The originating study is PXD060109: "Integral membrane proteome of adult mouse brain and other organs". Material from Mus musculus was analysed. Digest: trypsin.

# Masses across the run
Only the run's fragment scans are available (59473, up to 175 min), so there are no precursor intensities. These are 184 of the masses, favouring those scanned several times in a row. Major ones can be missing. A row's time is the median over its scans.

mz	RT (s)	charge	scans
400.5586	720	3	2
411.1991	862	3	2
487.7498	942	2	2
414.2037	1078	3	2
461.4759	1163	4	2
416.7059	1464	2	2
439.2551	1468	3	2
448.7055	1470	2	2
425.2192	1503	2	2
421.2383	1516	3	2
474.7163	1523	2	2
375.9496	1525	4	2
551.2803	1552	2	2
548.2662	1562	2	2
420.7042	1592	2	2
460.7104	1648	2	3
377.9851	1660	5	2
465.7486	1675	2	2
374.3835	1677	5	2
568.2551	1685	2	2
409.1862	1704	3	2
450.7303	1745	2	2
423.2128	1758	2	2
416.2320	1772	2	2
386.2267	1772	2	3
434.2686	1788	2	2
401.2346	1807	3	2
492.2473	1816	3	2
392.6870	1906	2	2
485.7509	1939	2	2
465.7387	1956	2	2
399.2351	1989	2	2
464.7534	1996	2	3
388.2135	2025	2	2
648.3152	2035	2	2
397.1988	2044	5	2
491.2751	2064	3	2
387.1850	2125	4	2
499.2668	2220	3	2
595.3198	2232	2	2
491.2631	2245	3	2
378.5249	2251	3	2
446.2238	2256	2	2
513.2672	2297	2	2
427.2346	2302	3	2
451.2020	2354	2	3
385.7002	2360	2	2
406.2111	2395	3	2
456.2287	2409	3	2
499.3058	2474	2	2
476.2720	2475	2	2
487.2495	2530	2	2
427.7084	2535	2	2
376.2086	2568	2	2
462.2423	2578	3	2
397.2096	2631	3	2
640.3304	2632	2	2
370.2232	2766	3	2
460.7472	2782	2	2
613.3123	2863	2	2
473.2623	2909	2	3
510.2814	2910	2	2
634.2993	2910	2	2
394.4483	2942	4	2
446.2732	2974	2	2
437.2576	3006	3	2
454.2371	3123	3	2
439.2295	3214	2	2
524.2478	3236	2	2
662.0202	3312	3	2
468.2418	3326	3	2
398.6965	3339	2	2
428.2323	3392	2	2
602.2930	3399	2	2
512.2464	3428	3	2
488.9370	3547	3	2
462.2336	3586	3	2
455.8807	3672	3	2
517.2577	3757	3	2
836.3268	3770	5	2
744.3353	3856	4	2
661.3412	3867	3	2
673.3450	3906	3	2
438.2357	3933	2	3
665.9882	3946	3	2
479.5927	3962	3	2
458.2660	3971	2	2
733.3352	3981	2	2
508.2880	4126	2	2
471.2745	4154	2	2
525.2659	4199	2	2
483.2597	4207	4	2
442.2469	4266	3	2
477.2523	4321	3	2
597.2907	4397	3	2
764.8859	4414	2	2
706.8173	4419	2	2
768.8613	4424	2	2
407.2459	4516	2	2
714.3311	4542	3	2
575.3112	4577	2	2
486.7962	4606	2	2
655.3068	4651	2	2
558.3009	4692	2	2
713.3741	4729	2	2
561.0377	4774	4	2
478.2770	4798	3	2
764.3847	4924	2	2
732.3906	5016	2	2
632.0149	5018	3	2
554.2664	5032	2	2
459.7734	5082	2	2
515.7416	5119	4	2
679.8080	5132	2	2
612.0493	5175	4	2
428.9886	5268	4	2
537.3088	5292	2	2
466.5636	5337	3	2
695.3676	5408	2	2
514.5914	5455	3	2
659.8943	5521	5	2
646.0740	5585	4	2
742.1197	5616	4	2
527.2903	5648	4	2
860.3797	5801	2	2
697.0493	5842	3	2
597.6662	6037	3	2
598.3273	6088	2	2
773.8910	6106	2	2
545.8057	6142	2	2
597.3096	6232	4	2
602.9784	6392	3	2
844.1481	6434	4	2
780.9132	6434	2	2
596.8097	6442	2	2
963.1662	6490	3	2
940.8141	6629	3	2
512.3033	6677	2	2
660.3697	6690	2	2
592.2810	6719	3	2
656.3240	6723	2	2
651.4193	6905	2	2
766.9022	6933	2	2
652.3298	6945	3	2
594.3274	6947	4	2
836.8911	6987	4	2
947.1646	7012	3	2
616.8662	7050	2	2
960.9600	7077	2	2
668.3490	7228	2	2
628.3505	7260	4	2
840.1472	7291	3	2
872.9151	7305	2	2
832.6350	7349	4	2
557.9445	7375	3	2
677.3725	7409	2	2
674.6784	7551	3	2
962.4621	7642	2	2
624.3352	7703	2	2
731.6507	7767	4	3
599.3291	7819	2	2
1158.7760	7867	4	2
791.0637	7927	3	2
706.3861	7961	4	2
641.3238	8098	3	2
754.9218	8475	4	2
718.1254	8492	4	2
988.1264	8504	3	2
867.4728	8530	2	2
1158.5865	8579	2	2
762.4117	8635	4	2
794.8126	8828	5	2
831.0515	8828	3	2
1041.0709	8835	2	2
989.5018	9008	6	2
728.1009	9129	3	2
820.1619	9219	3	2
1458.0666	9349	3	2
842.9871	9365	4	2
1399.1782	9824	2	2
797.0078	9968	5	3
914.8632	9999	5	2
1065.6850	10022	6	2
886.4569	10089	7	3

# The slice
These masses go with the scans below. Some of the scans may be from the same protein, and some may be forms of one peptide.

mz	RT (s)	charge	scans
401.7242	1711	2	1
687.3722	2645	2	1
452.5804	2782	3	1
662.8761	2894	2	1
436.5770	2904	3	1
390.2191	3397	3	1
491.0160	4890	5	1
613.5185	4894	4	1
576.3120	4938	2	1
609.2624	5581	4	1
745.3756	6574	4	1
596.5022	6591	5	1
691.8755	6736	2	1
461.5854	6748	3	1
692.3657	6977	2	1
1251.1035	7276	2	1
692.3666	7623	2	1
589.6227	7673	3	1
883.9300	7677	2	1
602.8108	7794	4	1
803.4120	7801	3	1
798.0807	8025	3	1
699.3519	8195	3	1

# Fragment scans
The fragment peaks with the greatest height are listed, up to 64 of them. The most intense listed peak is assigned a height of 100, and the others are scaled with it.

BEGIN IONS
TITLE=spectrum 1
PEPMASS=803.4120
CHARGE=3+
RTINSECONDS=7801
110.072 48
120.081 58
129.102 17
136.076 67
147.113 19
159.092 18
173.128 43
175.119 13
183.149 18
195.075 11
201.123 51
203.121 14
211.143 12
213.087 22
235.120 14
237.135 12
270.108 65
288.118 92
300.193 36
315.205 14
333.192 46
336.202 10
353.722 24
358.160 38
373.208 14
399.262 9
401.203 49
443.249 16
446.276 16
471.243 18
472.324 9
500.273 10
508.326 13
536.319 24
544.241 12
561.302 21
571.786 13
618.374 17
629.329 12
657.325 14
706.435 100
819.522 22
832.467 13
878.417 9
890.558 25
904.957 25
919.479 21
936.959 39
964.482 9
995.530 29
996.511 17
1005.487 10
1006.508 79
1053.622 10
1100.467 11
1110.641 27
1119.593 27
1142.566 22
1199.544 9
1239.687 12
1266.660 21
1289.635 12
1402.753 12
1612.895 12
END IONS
Top hit: SIVVHPAAGYM(ox)FLSDWFRPAK, almost certain, 99%
Peak labels:
y8	1006.508
imm(Y)	136.076
imm(F)	120.081
b2	201.123
imm(H)	110.072
a2	173.128
y16(2+)	936.959
b3	300.193
b10	995.530
y9	1119.593
y16-64(2+)	904.957
b5	536.319
b11	1142.566
y7	919.479
y10	1266.660
y1	147.113
imm(W)	159.092
y5	618.374
y1-18	129.102
int. HP	235.120
y3	315.205
b9	832.467
b11(2+)	571.786
a5	508.326
int. VH	237.135
b12	1289.635
int. VVH	336.202
y17(2+)	1005.487
b4	399.262

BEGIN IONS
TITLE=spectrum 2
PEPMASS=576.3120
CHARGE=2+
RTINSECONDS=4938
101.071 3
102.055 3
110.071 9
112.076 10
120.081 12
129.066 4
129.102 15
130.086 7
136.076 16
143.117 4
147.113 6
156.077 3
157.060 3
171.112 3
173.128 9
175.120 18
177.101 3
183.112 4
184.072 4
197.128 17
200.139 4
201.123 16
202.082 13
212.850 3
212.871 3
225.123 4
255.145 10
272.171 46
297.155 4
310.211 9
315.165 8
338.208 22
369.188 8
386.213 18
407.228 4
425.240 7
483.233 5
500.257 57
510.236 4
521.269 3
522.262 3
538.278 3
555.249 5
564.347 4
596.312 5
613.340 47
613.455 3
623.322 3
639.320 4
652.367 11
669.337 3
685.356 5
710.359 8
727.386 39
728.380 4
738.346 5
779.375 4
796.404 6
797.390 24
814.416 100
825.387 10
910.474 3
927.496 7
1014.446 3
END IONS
Top hit: (pyro)-QIISNLNNPR, almost certain, 99%
Peak labels:
y7	814.416
y4	500.257
y5	613.340
y2	272.171
y6	727.386
y7-17	797.390
b3	338.208
y3	386.213
y1	175.120
a2	197.128
int. IS	201.123
int. SN	202.082
b6	652.367
y2-17	255.145
int. IS-28	173.128
a3	310.211
y6-17	710.359
int. ISN	315.165
y3-17	369.188
b4	425.240
y8	927.496
y7-18	796.404
y4-17	483.233
y5-17	596.312
int. IS-18	183.112
int. SN-18	184.072
int. ISN-18	297.155
b2	225.123
b4-18	407.228
b5-18	521.269
y8-17	910.474
imm(Q)	101.071

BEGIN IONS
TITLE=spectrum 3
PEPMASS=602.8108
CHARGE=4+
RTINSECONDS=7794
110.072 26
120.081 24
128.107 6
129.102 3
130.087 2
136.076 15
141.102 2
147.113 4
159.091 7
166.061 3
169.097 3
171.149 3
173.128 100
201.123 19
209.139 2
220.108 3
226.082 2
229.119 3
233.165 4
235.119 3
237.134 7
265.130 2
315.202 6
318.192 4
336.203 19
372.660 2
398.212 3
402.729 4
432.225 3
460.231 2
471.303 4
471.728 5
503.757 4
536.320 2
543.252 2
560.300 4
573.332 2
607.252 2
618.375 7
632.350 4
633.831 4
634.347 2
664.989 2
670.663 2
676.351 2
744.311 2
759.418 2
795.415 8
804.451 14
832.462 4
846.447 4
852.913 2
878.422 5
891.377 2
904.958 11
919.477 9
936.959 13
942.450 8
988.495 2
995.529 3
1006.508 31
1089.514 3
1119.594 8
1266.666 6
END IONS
Same neutral mass as scan 1, in a different charge state and at about the same time. The peaks in common include that scan's y1, y3, y5, y7, y8, y9, y10 and y16(2+).
Top hit: SIVVHPAAGYM(ox)FLSDWFRPAK, almost certain, 99%
Peak labels:
a2	173.128
y8	1006.508
imm(H)	110.072
imm(F)	120.081
int. VVH	336.203
b2	201.123
imm(Y)	136.076
y6	804.451
y16(2+)	936.959
y16-64(2+)	904.958
y7	919.477
y9	1119.594
y5	618.375
imm(W)	159.091
int. VH	237.134
y3	315.202
y10	1266.666
y8(2+)	503.757
y6(2+)	402.729
y10(2+)	633.831
y9(2+)	560.300
y1	147.113
b9	832.462
y4	471.303
int. HP	235.119
int. PA	169.097
y1-18	129.102
b10	995.529
int. PA-28	141.102
y17(3+)	670.663
y14(2+)	852.913
y1-17	130.087
y8-18	988.495
int. PAAGYM(ox)	607.252
b5	536.320
int. VH-28	209.139

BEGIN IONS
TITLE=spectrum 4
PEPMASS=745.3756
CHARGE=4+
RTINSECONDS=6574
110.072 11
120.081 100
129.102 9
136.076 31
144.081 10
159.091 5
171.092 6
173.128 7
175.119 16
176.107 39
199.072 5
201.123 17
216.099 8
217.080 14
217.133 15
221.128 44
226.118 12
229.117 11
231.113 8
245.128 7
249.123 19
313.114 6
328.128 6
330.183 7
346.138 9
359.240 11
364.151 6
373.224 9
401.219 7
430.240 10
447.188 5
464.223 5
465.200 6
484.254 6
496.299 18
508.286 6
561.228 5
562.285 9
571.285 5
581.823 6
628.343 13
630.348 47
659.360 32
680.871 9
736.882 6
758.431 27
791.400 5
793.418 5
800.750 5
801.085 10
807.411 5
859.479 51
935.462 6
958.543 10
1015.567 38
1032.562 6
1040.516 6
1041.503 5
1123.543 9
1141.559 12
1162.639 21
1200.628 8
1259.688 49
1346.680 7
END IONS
Top hit: FTDTNPQVYHQSSLTPFGVTVYHALR, almost certain, 99%
Peak labels:
imm(F)	120.081
y7	859.479
y11	1259.688
y11(2+)	630.348
a2	221.128
y9	1015.567
y5	659.360
imm(Y)	136.076
y6	758.431
y10	1162.639
b2	249.123
y4	496.299
int. SL	201.123
y1	175.119
int. PF-28	217.133
int. TD	217.080
int. PQ	226.118
imm(H)	110.072
y3	359.240
y8	958.543
y7(2+)	430.240
y21(3+) isotope	801.085
b3-18	346.138
y12(2+)	680.871
int. TN	216.099
y21(2+)	1200.628
b2-18	231.113
int. SL-28	173.128
int. PFGV	401.219
int. PF	245.128
y5(2+)	330.183
y10(2+)	581.823
b25(3+)	935.462
b4	465.200
b3	364.151
y9(2+)	508.286
b5-18	561.228
int. TD-18	199.072
y21(3+)	800.750
b4-18	447.188

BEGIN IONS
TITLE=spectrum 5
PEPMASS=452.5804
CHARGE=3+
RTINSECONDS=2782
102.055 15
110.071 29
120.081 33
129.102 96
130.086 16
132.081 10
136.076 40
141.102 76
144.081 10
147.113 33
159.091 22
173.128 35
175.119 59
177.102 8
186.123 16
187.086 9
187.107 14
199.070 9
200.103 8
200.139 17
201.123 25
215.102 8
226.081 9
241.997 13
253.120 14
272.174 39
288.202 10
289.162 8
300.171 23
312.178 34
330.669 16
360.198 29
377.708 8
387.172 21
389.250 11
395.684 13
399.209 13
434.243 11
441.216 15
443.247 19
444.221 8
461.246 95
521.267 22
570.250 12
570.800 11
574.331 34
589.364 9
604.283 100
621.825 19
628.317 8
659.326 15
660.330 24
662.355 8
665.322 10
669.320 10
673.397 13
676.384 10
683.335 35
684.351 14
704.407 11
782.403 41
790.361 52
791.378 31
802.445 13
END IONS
Top hit: ID(-h2o)GTGKEVITANR, about even, 50%; IDGT(-h2o)GKEVITANR, about even, 40%; something else, less likely, 10%
The doubt is over which residue is modified.
Peak labels (first sequence):
y4	461.246
y1	175.119
b8	782.403
b7	683.335
y5	574.331
y3	360.198
y12(2+)	621.825
int. EVIT	443.247
imm(E)	102.055
y7	802.445
y6	673.397
b7-18	665.322
y2	289.162
y4-17	444.221

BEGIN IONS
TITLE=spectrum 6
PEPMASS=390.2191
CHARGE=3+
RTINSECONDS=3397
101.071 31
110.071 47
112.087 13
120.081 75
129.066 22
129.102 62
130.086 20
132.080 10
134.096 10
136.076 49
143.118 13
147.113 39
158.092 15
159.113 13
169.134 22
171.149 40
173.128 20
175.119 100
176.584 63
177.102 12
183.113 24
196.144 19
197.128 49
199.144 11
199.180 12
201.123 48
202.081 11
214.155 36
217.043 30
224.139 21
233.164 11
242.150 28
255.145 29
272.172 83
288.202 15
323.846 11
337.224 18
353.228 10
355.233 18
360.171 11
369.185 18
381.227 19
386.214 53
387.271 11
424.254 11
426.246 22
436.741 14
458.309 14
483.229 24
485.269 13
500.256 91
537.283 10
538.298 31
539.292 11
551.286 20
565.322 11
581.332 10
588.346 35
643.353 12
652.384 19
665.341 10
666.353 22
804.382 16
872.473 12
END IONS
Relative to scan 2, this peptide measures about 17.03 Da heavier. Shared peaks include scan 2's y1, y2, y3 and y4. Shifted by that mass: that scan's b2 to 242.150, b3 to 355.233.
Top hit: QIISNLNNPR, almost certain, 99%
Peak labels:
y1	175.119
y4	500.256
y2	272.172
y3	386.214
a2	214.155
b5-18	538.298
a1	101.071
y2-17	255.145
b2	242.150
y4-17	483.229
b2-18	224.139
b3	355.233
b3-18	337.224
y3-17	369.185
y1-17	158.092
imm(R-17)	112.087
b4-18	424.254

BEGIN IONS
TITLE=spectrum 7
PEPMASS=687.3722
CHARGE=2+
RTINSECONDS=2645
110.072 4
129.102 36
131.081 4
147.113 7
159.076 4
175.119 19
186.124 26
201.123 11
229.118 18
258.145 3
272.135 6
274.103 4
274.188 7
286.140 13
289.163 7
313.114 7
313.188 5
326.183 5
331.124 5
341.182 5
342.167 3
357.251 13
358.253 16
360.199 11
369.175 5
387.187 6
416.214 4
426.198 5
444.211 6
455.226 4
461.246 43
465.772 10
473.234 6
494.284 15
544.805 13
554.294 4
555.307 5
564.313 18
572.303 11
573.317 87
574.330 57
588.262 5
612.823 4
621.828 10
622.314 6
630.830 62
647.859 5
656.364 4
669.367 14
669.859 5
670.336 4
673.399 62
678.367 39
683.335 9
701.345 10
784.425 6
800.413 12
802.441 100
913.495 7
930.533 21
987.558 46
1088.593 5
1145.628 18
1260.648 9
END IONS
Top hit: IDGTGKEVITANR, almost certain, 99%
Peak labels:
y7	802.441
y11(2+)	573.317
y6	673.399
y12(2+)	630.830
y5	574.330
y9	987.558
y4	461.246
parent-18(2+)	678.367
int. GK	186.124
y8	930.533
y1	175.119
b2	229.118
y11	1145.628
y11-18(2+)	564.313
y9(2+)	494.284
b3	286.140
y10(2+)	544.805
b8	800.413
a2	201.123
b6	572.303
y3	360.199
y8(2+)	465.772
b7	701.345
y12-18(2+)	621.828
y12	1260.648
b7-18	683.335
b9	913.495
y2	289.163
y7-18	784.425
b4	387.187
b5	444.211
y12-17(2+)	622.314
y2-17	272.135
int. DGTG	331.124
b4-18	369.175
b5-18	426.198
int. GT	159.076
b6-18	554.294
int. DGT	274.103
a5	416.214
int. GT-28	131.081
b7-18(2+)	342.167
a3	258.145

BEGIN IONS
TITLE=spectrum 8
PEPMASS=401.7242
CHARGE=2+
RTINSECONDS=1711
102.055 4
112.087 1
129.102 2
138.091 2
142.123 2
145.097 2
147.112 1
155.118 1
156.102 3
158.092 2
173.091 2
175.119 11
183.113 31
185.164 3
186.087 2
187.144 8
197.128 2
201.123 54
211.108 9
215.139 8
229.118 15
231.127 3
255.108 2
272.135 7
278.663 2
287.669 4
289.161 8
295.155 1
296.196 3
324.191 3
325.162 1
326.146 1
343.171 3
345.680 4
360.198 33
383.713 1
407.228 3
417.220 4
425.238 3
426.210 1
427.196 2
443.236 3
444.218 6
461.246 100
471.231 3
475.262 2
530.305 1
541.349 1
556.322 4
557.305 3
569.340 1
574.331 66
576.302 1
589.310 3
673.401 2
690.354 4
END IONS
Compared with scan 7, this peptide measures about 571.30 Da lighter. Shared peaks include scan 7's y1, y2, y3, y4, y5 and y6. Shifted by that mass, divided by the ion's charge: scan 7's b8 to 229.118 (b2 here), y11(2+) to 287.669 (y5(2+) here).
Top hit: EVITANR, almost certain, 99%
Peak labels:
y4	461.246
y5	574.331
a2	201.123
y3	360.198
b2	229.118
y1	175.119
b2-18	211.108
y2	289.161
int. IT	215.139
int. IT-28	187.144
y2-17	272.135
y4-17	444.218
y5-18	556.322
a1	102.055
y5(2+)	287.669
y3-17	343.171
y4-18	443.236
y4(2+)	231.127
y5-17	557.305
b4-18	425.238
b3-18	324.191
y5-18(2+)	278.663
int. TA-28	145.097
y1-17	158.092
int. IT-18	197.128
int. TA	173.091
y6	673.401
int. AN	186.087
imm(R-17)	112.087

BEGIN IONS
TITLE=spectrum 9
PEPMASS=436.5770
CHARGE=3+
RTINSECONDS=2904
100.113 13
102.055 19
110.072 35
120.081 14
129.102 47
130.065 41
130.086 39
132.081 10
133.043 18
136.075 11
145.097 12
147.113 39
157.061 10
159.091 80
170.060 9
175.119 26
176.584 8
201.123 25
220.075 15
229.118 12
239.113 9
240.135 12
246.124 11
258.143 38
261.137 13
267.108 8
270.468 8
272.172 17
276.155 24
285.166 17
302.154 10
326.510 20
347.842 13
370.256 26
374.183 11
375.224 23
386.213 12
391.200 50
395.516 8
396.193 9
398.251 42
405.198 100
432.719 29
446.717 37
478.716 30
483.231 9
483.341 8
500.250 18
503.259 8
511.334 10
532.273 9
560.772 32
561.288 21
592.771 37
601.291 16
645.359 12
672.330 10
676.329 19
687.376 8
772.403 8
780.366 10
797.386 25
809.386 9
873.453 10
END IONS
Relative to scan 6, the neutral mass is about 139.07 Da heavier. The peaks in common include scan 6's y1, y2, y3 and y4.
Top hit: RQIISN(-nh3)LNNPR, more likely than not, 65%; something else, less likely, 35%
Peak labels:
b3	398.251
y1	175.119
a3	370.256
y7	797.386
y4	500.250
b2	285.166
y2	272.172
y3	386.213
y7-17	780.366
b4	511.334
y4-17	483.231
a4	483.341

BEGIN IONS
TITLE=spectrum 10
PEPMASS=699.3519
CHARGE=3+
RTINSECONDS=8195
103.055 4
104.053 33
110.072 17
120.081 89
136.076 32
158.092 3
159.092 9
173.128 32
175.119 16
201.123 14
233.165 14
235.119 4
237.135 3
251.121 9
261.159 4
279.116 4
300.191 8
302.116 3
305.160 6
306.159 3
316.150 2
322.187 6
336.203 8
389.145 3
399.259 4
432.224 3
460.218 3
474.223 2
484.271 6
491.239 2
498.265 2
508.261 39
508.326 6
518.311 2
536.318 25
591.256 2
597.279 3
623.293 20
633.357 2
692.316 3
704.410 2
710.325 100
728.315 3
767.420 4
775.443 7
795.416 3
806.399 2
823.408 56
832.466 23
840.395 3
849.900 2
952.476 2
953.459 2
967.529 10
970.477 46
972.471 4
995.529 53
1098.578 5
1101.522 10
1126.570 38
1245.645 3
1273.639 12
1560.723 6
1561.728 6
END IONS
Against scan 3, the neutral mass is about 312.18 Da lighter. Recurring here: scan 3's b2, b5, b9 and b10.
Top hit: SIVVHPAAGYMFLSDWFR, almost certain, 99%
Peak labels:
y5	710.325
imm(F)	120.081
y6	823.408
b10	995.529
y7	970.477
y3	508.261
b11	1126.570
imm(M)	104.053
a2	173.128
imm(Y)	136.076
b5	536.318
b9	832.466
y4	623.293
imm(H)	110.072
y1	175.119
b2	201.123
int. FL-28	233.165
b12	1273.639
y8	1101.522
a10	967.529
int. MF-28	251.121
imm(W)	159.092
int. VVH	336.203
b3	300.191
b8	775.443
y2	322.187
y13 isotope	1561.728
a5	508.326
y13	1560.723
y2-17	305.160
a11	1098.578
int. MF	279.116
int. FL	261.159
int. HP	235.119
b4	399.259
int. SDW	389.145
y5-18	692.316
y14-18(2+)	840.395
int. VH	237.135
int. DW	302.116
a12	1245.645
int. PAAGY	460.218
y1-17	158.092
b10(2+)	498.265
b7	704.410
y3-17	491.239
int. PAAGYM	591.256
int. LSD	316.150
y7-17	953.459
b5-18	518.311

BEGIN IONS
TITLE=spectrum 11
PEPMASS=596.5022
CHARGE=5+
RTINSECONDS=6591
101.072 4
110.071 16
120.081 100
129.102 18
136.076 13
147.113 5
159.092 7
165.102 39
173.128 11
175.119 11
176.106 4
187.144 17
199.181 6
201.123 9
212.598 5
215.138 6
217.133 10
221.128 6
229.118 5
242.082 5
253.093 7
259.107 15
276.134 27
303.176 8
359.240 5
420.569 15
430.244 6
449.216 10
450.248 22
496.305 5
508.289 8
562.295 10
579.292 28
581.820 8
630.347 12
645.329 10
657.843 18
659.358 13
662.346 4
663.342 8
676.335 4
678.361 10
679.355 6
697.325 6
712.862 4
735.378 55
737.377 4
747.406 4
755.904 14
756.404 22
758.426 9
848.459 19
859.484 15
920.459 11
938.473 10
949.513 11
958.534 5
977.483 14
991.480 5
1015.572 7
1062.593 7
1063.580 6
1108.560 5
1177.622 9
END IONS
The same neutral mass as scan 4, in a different charge state and at about the same time. Shared peaks include that scan's y6, y7, y7(2+), y8, y9, y9(2+), y10(2+) and y11(2+).
Top hit: FTDTNPQVYHQSSLTPFGVTVYHALR, highly likely, 90%
Peak labels:
imm(F)	120.081
imm(H)	110.071
y11(3+)	420.569
y7	859.484
imm(Y)	136.076
y5	659.358
y11(2+)	630.347
y1	175.119
y6	758.426
y9(2+)	508.289
y10(2+)	581.820
y9	1015.572
a2	221.128
y7(2+)	430.244
y8	958.534
y3	359.240
y4	496.305
imm(Q)	101.072

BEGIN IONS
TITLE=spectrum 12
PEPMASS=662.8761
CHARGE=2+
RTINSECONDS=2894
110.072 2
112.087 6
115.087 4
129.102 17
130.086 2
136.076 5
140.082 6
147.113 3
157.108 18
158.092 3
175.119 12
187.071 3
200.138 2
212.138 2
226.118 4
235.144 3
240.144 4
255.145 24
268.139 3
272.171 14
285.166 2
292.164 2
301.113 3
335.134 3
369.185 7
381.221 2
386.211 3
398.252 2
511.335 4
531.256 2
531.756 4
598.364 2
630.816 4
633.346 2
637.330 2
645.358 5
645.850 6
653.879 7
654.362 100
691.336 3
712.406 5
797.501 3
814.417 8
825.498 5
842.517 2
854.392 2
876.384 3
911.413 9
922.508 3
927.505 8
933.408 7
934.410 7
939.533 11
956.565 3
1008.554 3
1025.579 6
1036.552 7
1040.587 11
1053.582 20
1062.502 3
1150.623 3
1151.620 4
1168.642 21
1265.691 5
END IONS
Relative to scan 6, the neutral mass is about 156.10 Da heavier. The peaks in common include scan 6's y1, y2 and y3. Moved by the same mass: scan 6's b2 to 398.252 (b3 here), b3 to 511.335 (b4 here).
Top hit: RQIISNLNNPR, almost certain, 99%
Peak labels:
parent-17(2+)	654.362
y2-17	255.145
y10	1168.642
b9	1053.582
y1-18	157.108
y2	272.171
y1	175.119
b8	939.533
y9	1040.587
y7	814.417
y8	927.505
parent-18(2+)	653.879
b9-17	1036.552
y3-17	369.185
imm(R-17)	112.087
a9	1025.579
b6	712.406
b7	825.498
y10-17	1151.620
b4	511.335
a7	797.501
y3	386.211
b2-17	268.139
y1-17	158.092
b8-17	922.508
b10	1150.623
b3-17	381.221
b3	398.252
b5	598.364
b2	285.166

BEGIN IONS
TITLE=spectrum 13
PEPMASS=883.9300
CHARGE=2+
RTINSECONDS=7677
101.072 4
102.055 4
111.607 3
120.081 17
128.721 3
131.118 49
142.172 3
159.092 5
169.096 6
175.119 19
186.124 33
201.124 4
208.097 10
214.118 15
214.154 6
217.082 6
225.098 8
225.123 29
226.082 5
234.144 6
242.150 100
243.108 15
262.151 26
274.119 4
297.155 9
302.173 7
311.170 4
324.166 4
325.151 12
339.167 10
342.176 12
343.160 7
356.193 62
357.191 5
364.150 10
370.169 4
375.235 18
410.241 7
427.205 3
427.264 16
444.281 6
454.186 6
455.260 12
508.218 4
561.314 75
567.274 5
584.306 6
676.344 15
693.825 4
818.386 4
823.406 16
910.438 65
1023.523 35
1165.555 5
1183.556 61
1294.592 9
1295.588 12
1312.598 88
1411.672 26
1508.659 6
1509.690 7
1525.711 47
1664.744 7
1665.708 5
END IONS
Top hit: LQNVEC(cam)LSFDWISR, almost certain, 99%
Peak labels:
b2	242.150
y10	1312.598
y4	561.314
y7	910.438
b3	356.193
y9	1183.556
y12	1525.711
y8	1023.523
int. NV-28	186.124
b2-17	225.123
y2	262.151
y11	1411.672
y1	175.119
y3	375.235
imm(F)	120.081
y6	823.406
a4	427.264
int. QN	243.108
int. NV	214.118
y5	676.344
b4	455.260
int. NVE-18	325.151
y10-18 isotope	1295.588
int. QNV	342.176
b3-17	339.167
y10-18	1294.592
int. NVE	343.160
a2	214.154
b5	584.306
b5-17	567.274
y9-18	1165.555
imm(W)	159.092
y13-18(2+)	818.386
int. LS	201.124
imm(Q)	101.072
imm(E)	102.055

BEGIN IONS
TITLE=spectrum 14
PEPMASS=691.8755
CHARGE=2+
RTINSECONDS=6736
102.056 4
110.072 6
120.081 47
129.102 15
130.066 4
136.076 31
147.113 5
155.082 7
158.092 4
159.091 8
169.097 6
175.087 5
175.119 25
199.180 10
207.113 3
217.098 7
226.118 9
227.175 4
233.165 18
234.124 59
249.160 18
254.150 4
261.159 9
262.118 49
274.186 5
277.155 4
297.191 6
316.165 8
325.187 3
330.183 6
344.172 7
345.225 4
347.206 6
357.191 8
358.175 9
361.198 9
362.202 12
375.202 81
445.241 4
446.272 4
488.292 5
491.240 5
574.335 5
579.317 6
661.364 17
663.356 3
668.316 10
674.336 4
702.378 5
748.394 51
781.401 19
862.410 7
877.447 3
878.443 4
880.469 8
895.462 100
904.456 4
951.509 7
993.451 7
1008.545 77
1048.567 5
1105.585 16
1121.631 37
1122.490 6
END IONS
Top hit: NFLLFSSQTAVR, almost certain, 99%
Peak labels:
y8	895.462
b3	375.202
y9	1008.545
a2	234.124
y7	748.394
b2	262.118
imm(F)	120.081
y10	1121.631
y1	175.119
int. FL-28	233.165
y6	661.364
int. LL-28	199.180
b3-17	358.175
int. FL	261.159
b3-18	357.191
a3	347.206
b4	488.292
y5	574.335
y2	274.186
int. LL	227.175
y1-17	158.092
y4	446.272
y3	345.225
y8-17	878.443
y8-18	877.447

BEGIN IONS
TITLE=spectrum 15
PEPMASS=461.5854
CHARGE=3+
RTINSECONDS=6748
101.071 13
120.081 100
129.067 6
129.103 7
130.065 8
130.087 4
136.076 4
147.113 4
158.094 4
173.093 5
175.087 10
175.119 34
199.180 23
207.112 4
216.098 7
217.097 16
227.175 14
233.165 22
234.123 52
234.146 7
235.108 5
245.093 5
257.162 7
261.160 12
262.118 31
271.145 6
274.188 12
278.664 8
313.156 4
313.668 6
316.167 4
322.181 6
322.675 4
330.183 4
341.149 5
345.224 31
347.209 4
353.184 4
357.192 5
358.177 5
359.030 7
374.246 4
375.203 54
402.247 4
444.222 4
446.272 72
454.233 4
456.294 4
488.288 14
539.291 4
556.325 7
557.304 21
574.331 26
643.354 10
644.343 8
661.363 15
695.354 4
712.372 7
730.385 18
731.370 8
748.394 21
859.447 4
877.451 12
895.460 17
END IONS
Same neutral mass as scan 14, in a different charge state and at about the same time. Recurring here: that scan's y1, y2, y3, y4, y5, y6, y7 and y8.
Top hit: NFLLFSSQTAVR, almost certain, 99%
Peak labels:
imm(F)	120.081
y4	446.272
b3	375.203
a2	234.123
y1	175.119
y3	345.224
b2	262.118
y5	574.331
int. LL-28	199.180
int. FL-28	233.165
y7	748.394
y5-17	557.304
y7-18	730.385
y8	895.460
int. FS-18	217.097
y6	661.363
int. LL	227.175
b4	488.288
imm(Q)	101.071
y2	274.188
y8-18	877.451
int. FL	261.160
y6-18	643.354
y5-18(2+)	278.664
y7-17	731.370
int. SQ	216.098
y5-18	556.325
y2-17	257.162
y6-18(2+)	322.181
int. FS	235.108
b2-17	245.093
int. TA	173.093
b3-17	358.177
b3-18	357.192
int. FS-28	207.112
y6-17(2+)	322.675
y1-17	158.094
a3	347.209
int. FLL	374.246

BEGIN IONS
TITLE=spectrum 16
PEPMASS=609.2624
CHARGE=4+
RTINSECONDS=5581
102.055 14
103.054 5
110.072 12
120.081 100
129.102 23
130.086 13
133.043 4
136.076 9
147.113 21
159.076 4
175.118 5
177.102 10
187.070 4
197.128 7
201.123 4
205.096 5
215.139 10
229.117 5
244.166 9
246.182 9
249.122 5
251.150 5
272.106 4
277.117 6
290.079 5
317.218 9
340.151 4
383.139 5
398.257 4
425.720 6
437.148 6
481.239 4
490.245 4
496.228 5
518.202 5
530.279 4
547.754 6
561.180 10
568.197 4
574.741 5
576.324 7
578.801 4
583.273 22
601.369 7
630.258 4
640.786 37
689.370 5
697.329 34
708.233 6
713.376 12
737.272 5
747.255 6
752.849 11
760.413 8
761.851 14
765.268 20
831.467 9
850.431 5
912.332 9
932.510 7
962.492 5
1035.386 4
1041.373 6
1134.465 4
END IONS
Top hit: C(pyrocam)KC(cam)EFGFELDADEHHC(cam)VAVK, more likely than not, 75%; something else, less likely, 25%
Peak labels:
imm(F)	120.081
y11(2+)	640.786
y12(2+)	697.329
y1-18	129.102
y10(2+)	583.273
y1	147.113
b6	765.268
y13(2+)	761.851
imm(E)	102.055
y1-17	130.086
imm(H)	110.072
y6	713.376
y13-18(2+)	752.849
int. FG-28	177.102
b4	561.180
y3	317.218
y2	246.182
b7	912.332
y7(2+)	425.720
int. C(cam)EF	437.148
y9(2+)	547.754
int. EF	277.117
b6-18	747.255
b8	1041.373
y7	850.431
int. EF-28	249.122
b6(2+)	383.139
int. LD	229.117
int. FG	205.096
int. C(cam)E	290.079
a6	737.272
int. DA-28	159.076
y8(2+)	490.245
int. DA	187.070
int. LD-28	201.123
imm(C(cam))	133.043
y8-18(2+)	481.239
b2	272.106

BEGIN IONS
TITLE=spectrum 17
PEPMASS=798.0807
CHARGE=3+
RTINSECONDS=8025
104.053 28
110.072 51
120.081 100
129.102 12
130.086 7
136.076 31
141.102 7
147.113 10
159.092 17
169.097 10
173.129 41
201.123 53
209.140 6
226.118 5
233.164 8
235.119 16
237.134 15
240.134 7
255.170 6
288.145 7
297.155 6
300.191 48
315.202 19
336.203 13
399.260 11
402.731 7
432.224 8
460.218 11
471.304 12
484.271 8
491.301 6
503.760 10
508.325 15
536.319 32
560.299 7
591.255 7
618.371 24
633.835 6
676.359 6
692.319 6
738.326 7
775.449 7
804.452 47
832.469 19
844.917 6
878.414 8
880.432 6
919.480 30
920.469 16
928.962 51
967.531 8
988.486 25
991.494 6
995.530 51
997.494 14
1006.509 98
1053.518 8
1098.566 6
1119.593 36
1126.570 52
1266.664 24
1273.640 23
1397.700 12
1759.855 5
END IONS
Relative to scan 3, the neutral mass is about 15.99 Da lighter. Recurring here: scan 3's y6(2+), y7, y8, y8(2+), y9, y9(2+), y10 and y10(2+). Shifted by that mass, divided by the ion's charge: scan 3's y14(2+) to 844.917, y16(2+) to 928.962.
Top hit: SIVVHPAAGYMFLSDWFRPAK, almost certain, 99%
Peak labels:
imm(F)	120.081
y8	1006.509
b2	201.123
b11	1126.570
y16(2+)	928.962
b10	995.530
imm(H)	110.072
b3	300.191
y6	804.452
a2	173.129
y9	1119.593
b5	536.319
imm(Y)	136.076
y7	919.480
imm(M)	104.053
y5	618.371
y10	1266.664
b12	1273.640
b9	832.469
y3	315.202
imm(W)	159.092
int. HP	235.119
int. VH	237.134
a5	508.325
y17(2+)	997.494
int. VVH	336.203
y4	471.304
y1-18	129.102
y11	1397.700
b4	399.260
int. PAAGY	460.218
y1	147.113
y8(2+)	503.760
int. PA	169.097
a10	967.531
int. PA-28	141.102
y6(2+)	402.731
b8	775.449
y1-17	130.086
int. PAAGYM	591.255
int. PAA	240.134
y9(2+)	560.299
y15(2+)	880.432
int. VH-28	209.140
int. PAAG	297.155
y14(2+)	844.917
y10(2+)	633.835
y15	1759.855

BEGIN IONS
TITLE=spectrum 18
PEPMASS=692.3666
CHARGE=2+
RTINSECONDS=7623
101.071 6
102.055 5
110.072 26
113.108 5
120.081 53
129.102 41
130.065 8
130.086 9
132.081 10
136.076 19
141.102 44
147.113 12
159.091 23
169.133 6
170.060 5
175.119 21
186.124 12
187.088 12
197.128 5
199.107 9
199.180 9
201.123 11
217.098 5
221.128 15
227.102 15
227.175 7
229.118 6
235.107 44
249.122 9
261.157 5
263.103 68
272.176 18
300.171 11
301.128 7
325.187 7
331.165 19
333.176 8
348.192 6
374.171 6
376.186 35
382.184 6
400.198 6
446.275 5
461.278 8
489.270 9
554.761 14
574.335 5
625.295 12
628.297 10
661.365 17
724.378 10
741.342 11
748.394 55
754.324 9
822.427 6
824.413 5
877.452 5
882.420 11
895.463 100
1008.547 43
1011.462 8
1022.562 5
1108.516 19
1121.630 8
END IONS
Against scan 14, the neutral mass is about 0.98 Da heavier. Shared peaks include that scan's y1, y4, y5, y6, y7, y8, y9 and y10. Shifted by that mass: scan 14's b2 to 263.103, b3 to 376.186, b4 to 489.270.
Top hit: N(deam)FLLFSSQTAVR, almost certain, 98%
Peak labels:
y8	895.463
b2	263.103
y7	748.394
imm(F)	120.081
a2	235.107
y9	1008.547
b3	376.186
y1	175.119
y6	661.365
int. LL-28	199.180
b4	489.270
a4	461.278
y10	1121.630
int. LL	227.175
a3	348.192
imm(Q)	101.071
y5	574.335
y8-18	877.452
y4	446.275
int. FL	261.157

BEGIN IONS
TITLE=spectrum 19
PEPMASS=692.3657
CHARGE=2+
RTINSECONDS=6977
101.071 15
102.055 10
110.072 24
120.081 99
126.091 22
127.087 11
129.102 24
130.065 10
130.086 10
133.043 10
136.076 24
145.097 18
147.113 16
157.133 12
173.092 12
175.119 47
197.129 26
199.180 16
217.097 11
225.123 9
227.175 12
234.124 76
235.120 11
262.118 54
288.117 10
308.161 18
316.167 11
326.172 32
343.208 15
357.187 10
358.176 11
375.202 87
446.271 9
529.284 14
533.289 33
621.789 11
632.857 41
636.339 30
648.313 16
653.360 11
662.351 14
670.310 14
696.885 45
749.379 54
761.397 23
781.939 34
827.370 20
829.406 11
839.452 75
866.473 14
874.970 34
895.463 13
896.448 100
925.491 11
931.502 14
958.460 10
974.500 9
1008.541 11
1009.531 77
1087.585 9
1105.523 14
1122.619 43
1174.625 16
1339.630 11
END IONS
Compared with scan 14, this peptide measures about 0.98 Da heavier. The peaks in common include scan 14's b2, b3, y1 and y4. Shifted by that mass: scan 14's y6 to 662.351, y7 to 749.379, y8 to 896.448, y9 to 1009.531, y10 to 1122.619.
Top hit: NFLLFSSQ(deam)TAVR, highly likely, 95%
Peak labels:
y8	896.448
imm(F)	120.081
b3	375.202
y9	1009.531
a2	234.124
b2	262.118
y7	749.379
y1	175.119
y10	1122.619
int. TA-28	145.097
int. LL-28	199.180
y6	662.351
int. TA	173.092
int. LL	227.175
b3-17	358.176
y4	446.271

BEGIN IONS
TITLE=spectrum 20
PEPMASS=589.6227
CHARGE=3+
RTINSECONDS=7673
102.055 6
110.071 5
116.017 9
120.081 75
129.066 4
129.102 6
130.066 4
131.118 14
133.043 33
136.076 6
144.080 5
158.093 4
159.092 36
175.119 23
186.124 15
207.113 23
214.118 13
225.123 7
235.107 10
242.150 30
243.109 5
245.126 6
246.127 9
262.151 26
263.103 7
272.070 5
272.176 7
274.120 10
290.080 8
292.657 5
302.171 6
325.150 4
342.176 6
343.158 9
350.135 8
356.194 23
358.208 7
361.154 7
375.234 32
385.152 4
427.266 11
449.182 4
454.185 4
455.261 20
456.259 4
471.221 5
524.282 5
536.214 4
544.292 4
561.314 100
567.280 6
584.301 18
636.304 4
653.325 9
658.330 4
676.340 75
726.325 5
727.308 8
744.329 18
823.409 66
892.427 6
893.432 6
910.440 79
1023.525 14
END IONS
Same neutral mass as scan 13, at another charge and at about the same time. Recurring here: that scan's y1, y2, y3, y4, y5, y6, y7 and y8.
Top hit: LQNVEC(cam)LSFDWISR, almost certain, 99%
Peak labels:
y4	561.314
y7	910.440
imm(F)	120.081
y5	676.340
y6	823.409
imm(W)	159.092
imm(C(cam))	133.043
y3	375.234
b2	242.150
y2	262.151
int. SF-28	207.113
b3	356.194
y1	175.119
b4	455.261
b5	584.301
b6	744.329
int. NV-28	186.124
y8	1023.525
int. NV	214.118
a4	427.266
int. C(cam)L	274.120
int. SF	235.107
int. C(cam)L-28	246.127
int. NVE	343.158
int. EC(cam)	290.080
int. SFD	350.135
b6-17	727.308
b2-17	225.123
int. C(cam)LS	361.154
y3-17	358.208
int. FD	263.103
y7-18 isotope	893.432
b5-17	567.280
y2-17	245.126
int. QNV	342.176
y7-18	892.427
imm(E)	102.055
int. EC(cam)-18	272.070
b6-18	726.325
int. QNVE	471.221
int. QN	243.109
int. FDW	449.182
y1-17	158.093
y5-18	658.330
int. SFDW	536.214
int. NVE-18	325.150
y4-17	544.292

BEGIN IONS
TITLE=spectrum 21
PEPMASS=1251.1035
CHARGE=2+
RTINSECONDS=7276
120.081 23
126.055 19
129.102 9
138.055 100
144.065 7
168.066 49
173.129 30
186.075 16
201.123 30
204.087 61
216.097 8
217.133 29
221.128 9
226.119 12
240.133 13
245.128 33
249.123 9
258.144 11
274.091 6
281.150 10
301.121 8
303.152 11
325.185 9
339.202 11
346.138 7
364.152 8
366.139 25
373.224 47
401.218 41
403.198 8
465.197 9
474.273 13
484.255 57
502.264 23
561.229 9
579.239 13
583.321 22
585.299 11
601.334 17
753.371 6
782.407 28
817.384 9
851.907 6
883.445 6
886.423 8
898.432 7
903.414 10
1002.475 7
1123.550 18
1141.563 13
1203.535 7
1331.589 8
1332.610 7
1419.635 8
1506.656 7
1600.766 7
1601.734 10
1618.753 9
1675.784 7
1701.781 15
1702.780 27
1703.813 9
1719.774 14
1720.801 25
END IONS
Compared with scan 4, the neutral mass is about 477.28 Da lighter. Recurring here: scan 4's b2, b3 and b4. Shifted by that mass: that scan's y6 to 281.150 (y2 here), y11 to 782.407 (y7 here).
Top hit: FTDTNPQVYHQSSLTPFGVTVY, highly likely, 90%
Peak labels:
int. PFGV	401.218
y7	782.407
b15-17	1702.780
int. PFGVT	502.264
imm(F)	120.081
int. PFGVTV	601.334
b15-18	1701.781
b15	1719.774
int. GVT-18	240.133
b5	579.239
int. GVT	258.144
b8	903.414
y2	281.150
b14-17	1601.734
b4	465.197
int. PQV	325.185
b5-18	561.229
a2	221.128
b2	249.123
b14	1618.753
int. TPFG	403.198
b11	1331.589
b3	364.152
b18-17(2+)	1002.475
b3-18	346.138
b10	1203.535
b14-18	1600.766
y8	883.445
int. PQVYHQ	753.371

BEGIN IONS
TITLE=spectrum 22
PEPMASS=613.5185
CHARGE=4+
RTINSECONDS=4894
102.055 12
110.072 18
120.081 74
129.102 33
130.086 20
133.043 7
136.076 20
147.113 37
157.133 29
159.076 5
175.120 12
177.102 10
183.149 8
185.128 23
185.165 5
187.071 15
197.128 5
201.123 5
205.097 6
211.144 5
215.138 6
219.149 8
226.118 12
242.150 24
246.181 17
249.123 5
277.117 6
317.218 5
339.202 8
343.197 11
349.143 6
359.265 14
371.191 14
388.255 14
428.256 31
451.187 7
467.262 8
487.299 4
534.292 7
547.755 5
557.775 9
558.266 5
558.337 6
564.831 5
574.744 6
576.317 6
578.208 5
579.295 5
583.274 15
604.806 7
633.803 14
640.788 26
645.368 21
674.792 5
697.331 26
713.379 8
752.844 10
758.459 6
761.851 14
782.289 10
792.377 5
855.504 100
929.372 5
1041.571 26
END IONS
Top hit: C(cam)KC(cam)EFGFELDADEHHC(cam)VAVK, almost certain, 99%
Peak labels:
imm(F)	120.081
y1	147.113
y1-18	129.102
y12(2+)	697.331
y11(2+)	640.788
y1-17	130.086
imm(H)	110.072
y2	246.181
y10(2+)	583.274
y13(2+)	761.851
imm(E)	102.055
b6	782.289
y13-18(2+)	752.844
y6	713.379
a1	133.043
y5	576.317
y9(2+)	547.755
y3	317.218
b4	578.208
b7	929.372

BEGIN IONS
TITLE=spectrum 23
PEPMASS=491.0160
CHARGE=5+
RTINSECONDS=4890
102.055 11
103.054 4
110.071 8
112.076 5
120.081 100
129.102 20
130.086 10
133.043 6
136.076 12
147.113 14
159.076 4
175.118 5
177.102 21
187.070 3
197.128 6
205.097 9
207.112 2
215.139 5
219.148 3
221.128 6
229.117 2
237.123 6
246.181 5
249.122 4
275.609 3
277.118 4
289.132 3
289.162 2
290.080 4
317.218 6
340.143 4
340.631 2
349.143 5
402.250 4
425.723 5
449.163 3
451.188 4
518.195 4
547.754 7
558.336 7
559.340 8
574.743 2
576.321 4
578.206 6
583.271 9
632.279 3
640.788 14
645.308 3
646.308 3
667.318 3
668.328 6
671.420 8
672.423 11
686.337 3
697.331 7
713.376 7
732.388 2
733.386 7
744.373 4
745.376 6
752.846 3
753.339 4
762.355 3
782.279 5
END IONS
The same neutral mass as scan 22, in a different charge state and at about the same time. Recurring here: that scan's y2, y3, y5, y6, y9(2+), y10(2+), y11(2+) and y12(2+).
Top hit: C(cam)KC(cam)EFGFELDADEHHC(cam)VAVK, almost certain, 99%
Peak labels:
imm(F)	120.081
int. FG-28	177.102
y1-18	129.102
y11(2+)	640.788
y1	147.113
imm(E)	102.055
y1-17	130.086
y10(2+)	583.271
int. FG	205.097
imm(H)	110.071
y12(2+)	697.331
y6	713.376
y9(2+)	547.754
a1	133.043
y3	317.218
b4	578.206
y2	246.181
y7(2+)	425.723
int. EF-28	249.122
y13-17(2+)	753.339
int. EF	277.118
int. DA-28	159.076
y5	576.321
int. C(cam)E	290.080
y13-18(2+)	752.846
y11-17(2+)	632.279
b3	449.163
b2	289.132
int. DA	187.070
int. LD	229.117

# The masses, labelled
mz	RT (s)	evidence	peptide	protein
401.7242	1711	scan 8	EVITANR	Lrp2
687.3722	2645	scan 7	IDGTGKEVITANR	Lrp2
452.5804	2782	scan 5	ID(-h2o)GTGKEVITANR (site uncertain)	Lrp2
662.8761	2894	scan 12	RQIISNLNNPR	Lrp2
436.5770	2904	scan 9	RQIISN(-nh3)LNNPR (uncertain)	Lrp2, if the peptide is right
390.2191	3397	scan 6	QIISNLNNPR	Lrp2
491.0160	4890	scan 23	C(cam)KC(cam)EFGFELDADEHHC(cam)VAVK	Lrp2
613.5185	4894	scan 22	C(cam)KC(cam)EFGFELDADEHHC(cam)VAVK	Lrp2
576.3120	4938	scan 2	(pyro)-QIISNLNNPR	Lrp2
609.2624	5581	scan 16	C(pyrocam)KC(cam)EFGFELDADEHHC(cam)VAVK (uncertain)	Lrp2, if the peptide is right
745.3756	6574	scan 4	FTDTNPQVYHQSSLTPFGVTVYHALR	Lrp2
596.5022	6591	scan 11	FTDTNPQVYHQSSLTPFGVTVYHALR	Lrp2
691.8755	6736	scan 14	NFLLFSSQTAVR	Lrp2
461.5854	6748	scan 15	NFLLFSSQTAVR	Lrp2
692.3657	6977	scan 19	NFLLFSSQ(deam)TAVR	Lrp2
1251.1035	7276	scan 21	FTDTNPQVYHQSSLTPFGVTVY	Lrp2
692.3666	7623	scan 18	N(deam)FLLFSSQTAVR	Lrp2
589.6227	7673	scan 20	LQNVEC(cam)LSFDWISR	Lrp2
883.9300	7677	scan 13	LQNVEC(cam)LSFDWISR	Lrp2
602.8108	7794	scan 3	SIVVHPAAGYM(ox)FLSDWFRPAK	Lrp2
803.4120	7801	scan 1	SIVVHPAAGYM(ox)FLSDWFRPAK	Lrp2
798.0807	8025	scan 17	SIVVHPAAGYMFLSDWFRPAK	Lrp2
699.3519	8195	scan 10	SIVVHPAAGYMFLSDWFR	Lrp2

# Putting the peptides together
- Scans 1, 2, 3, 4, 5, 6, 7, 8, 10, 11, 12, 13, 14, 15, 17, 18, 19, 20, 21, 22 and 23: 11 peptides of Low-density lipoprotein receptor-related protein 2 (Lrp2, A2ARV4). These scans cover residues 629-654, 688-719, 769-795 and 818-849 of its 4660 residues. Scans 9 and 16 may belong here too.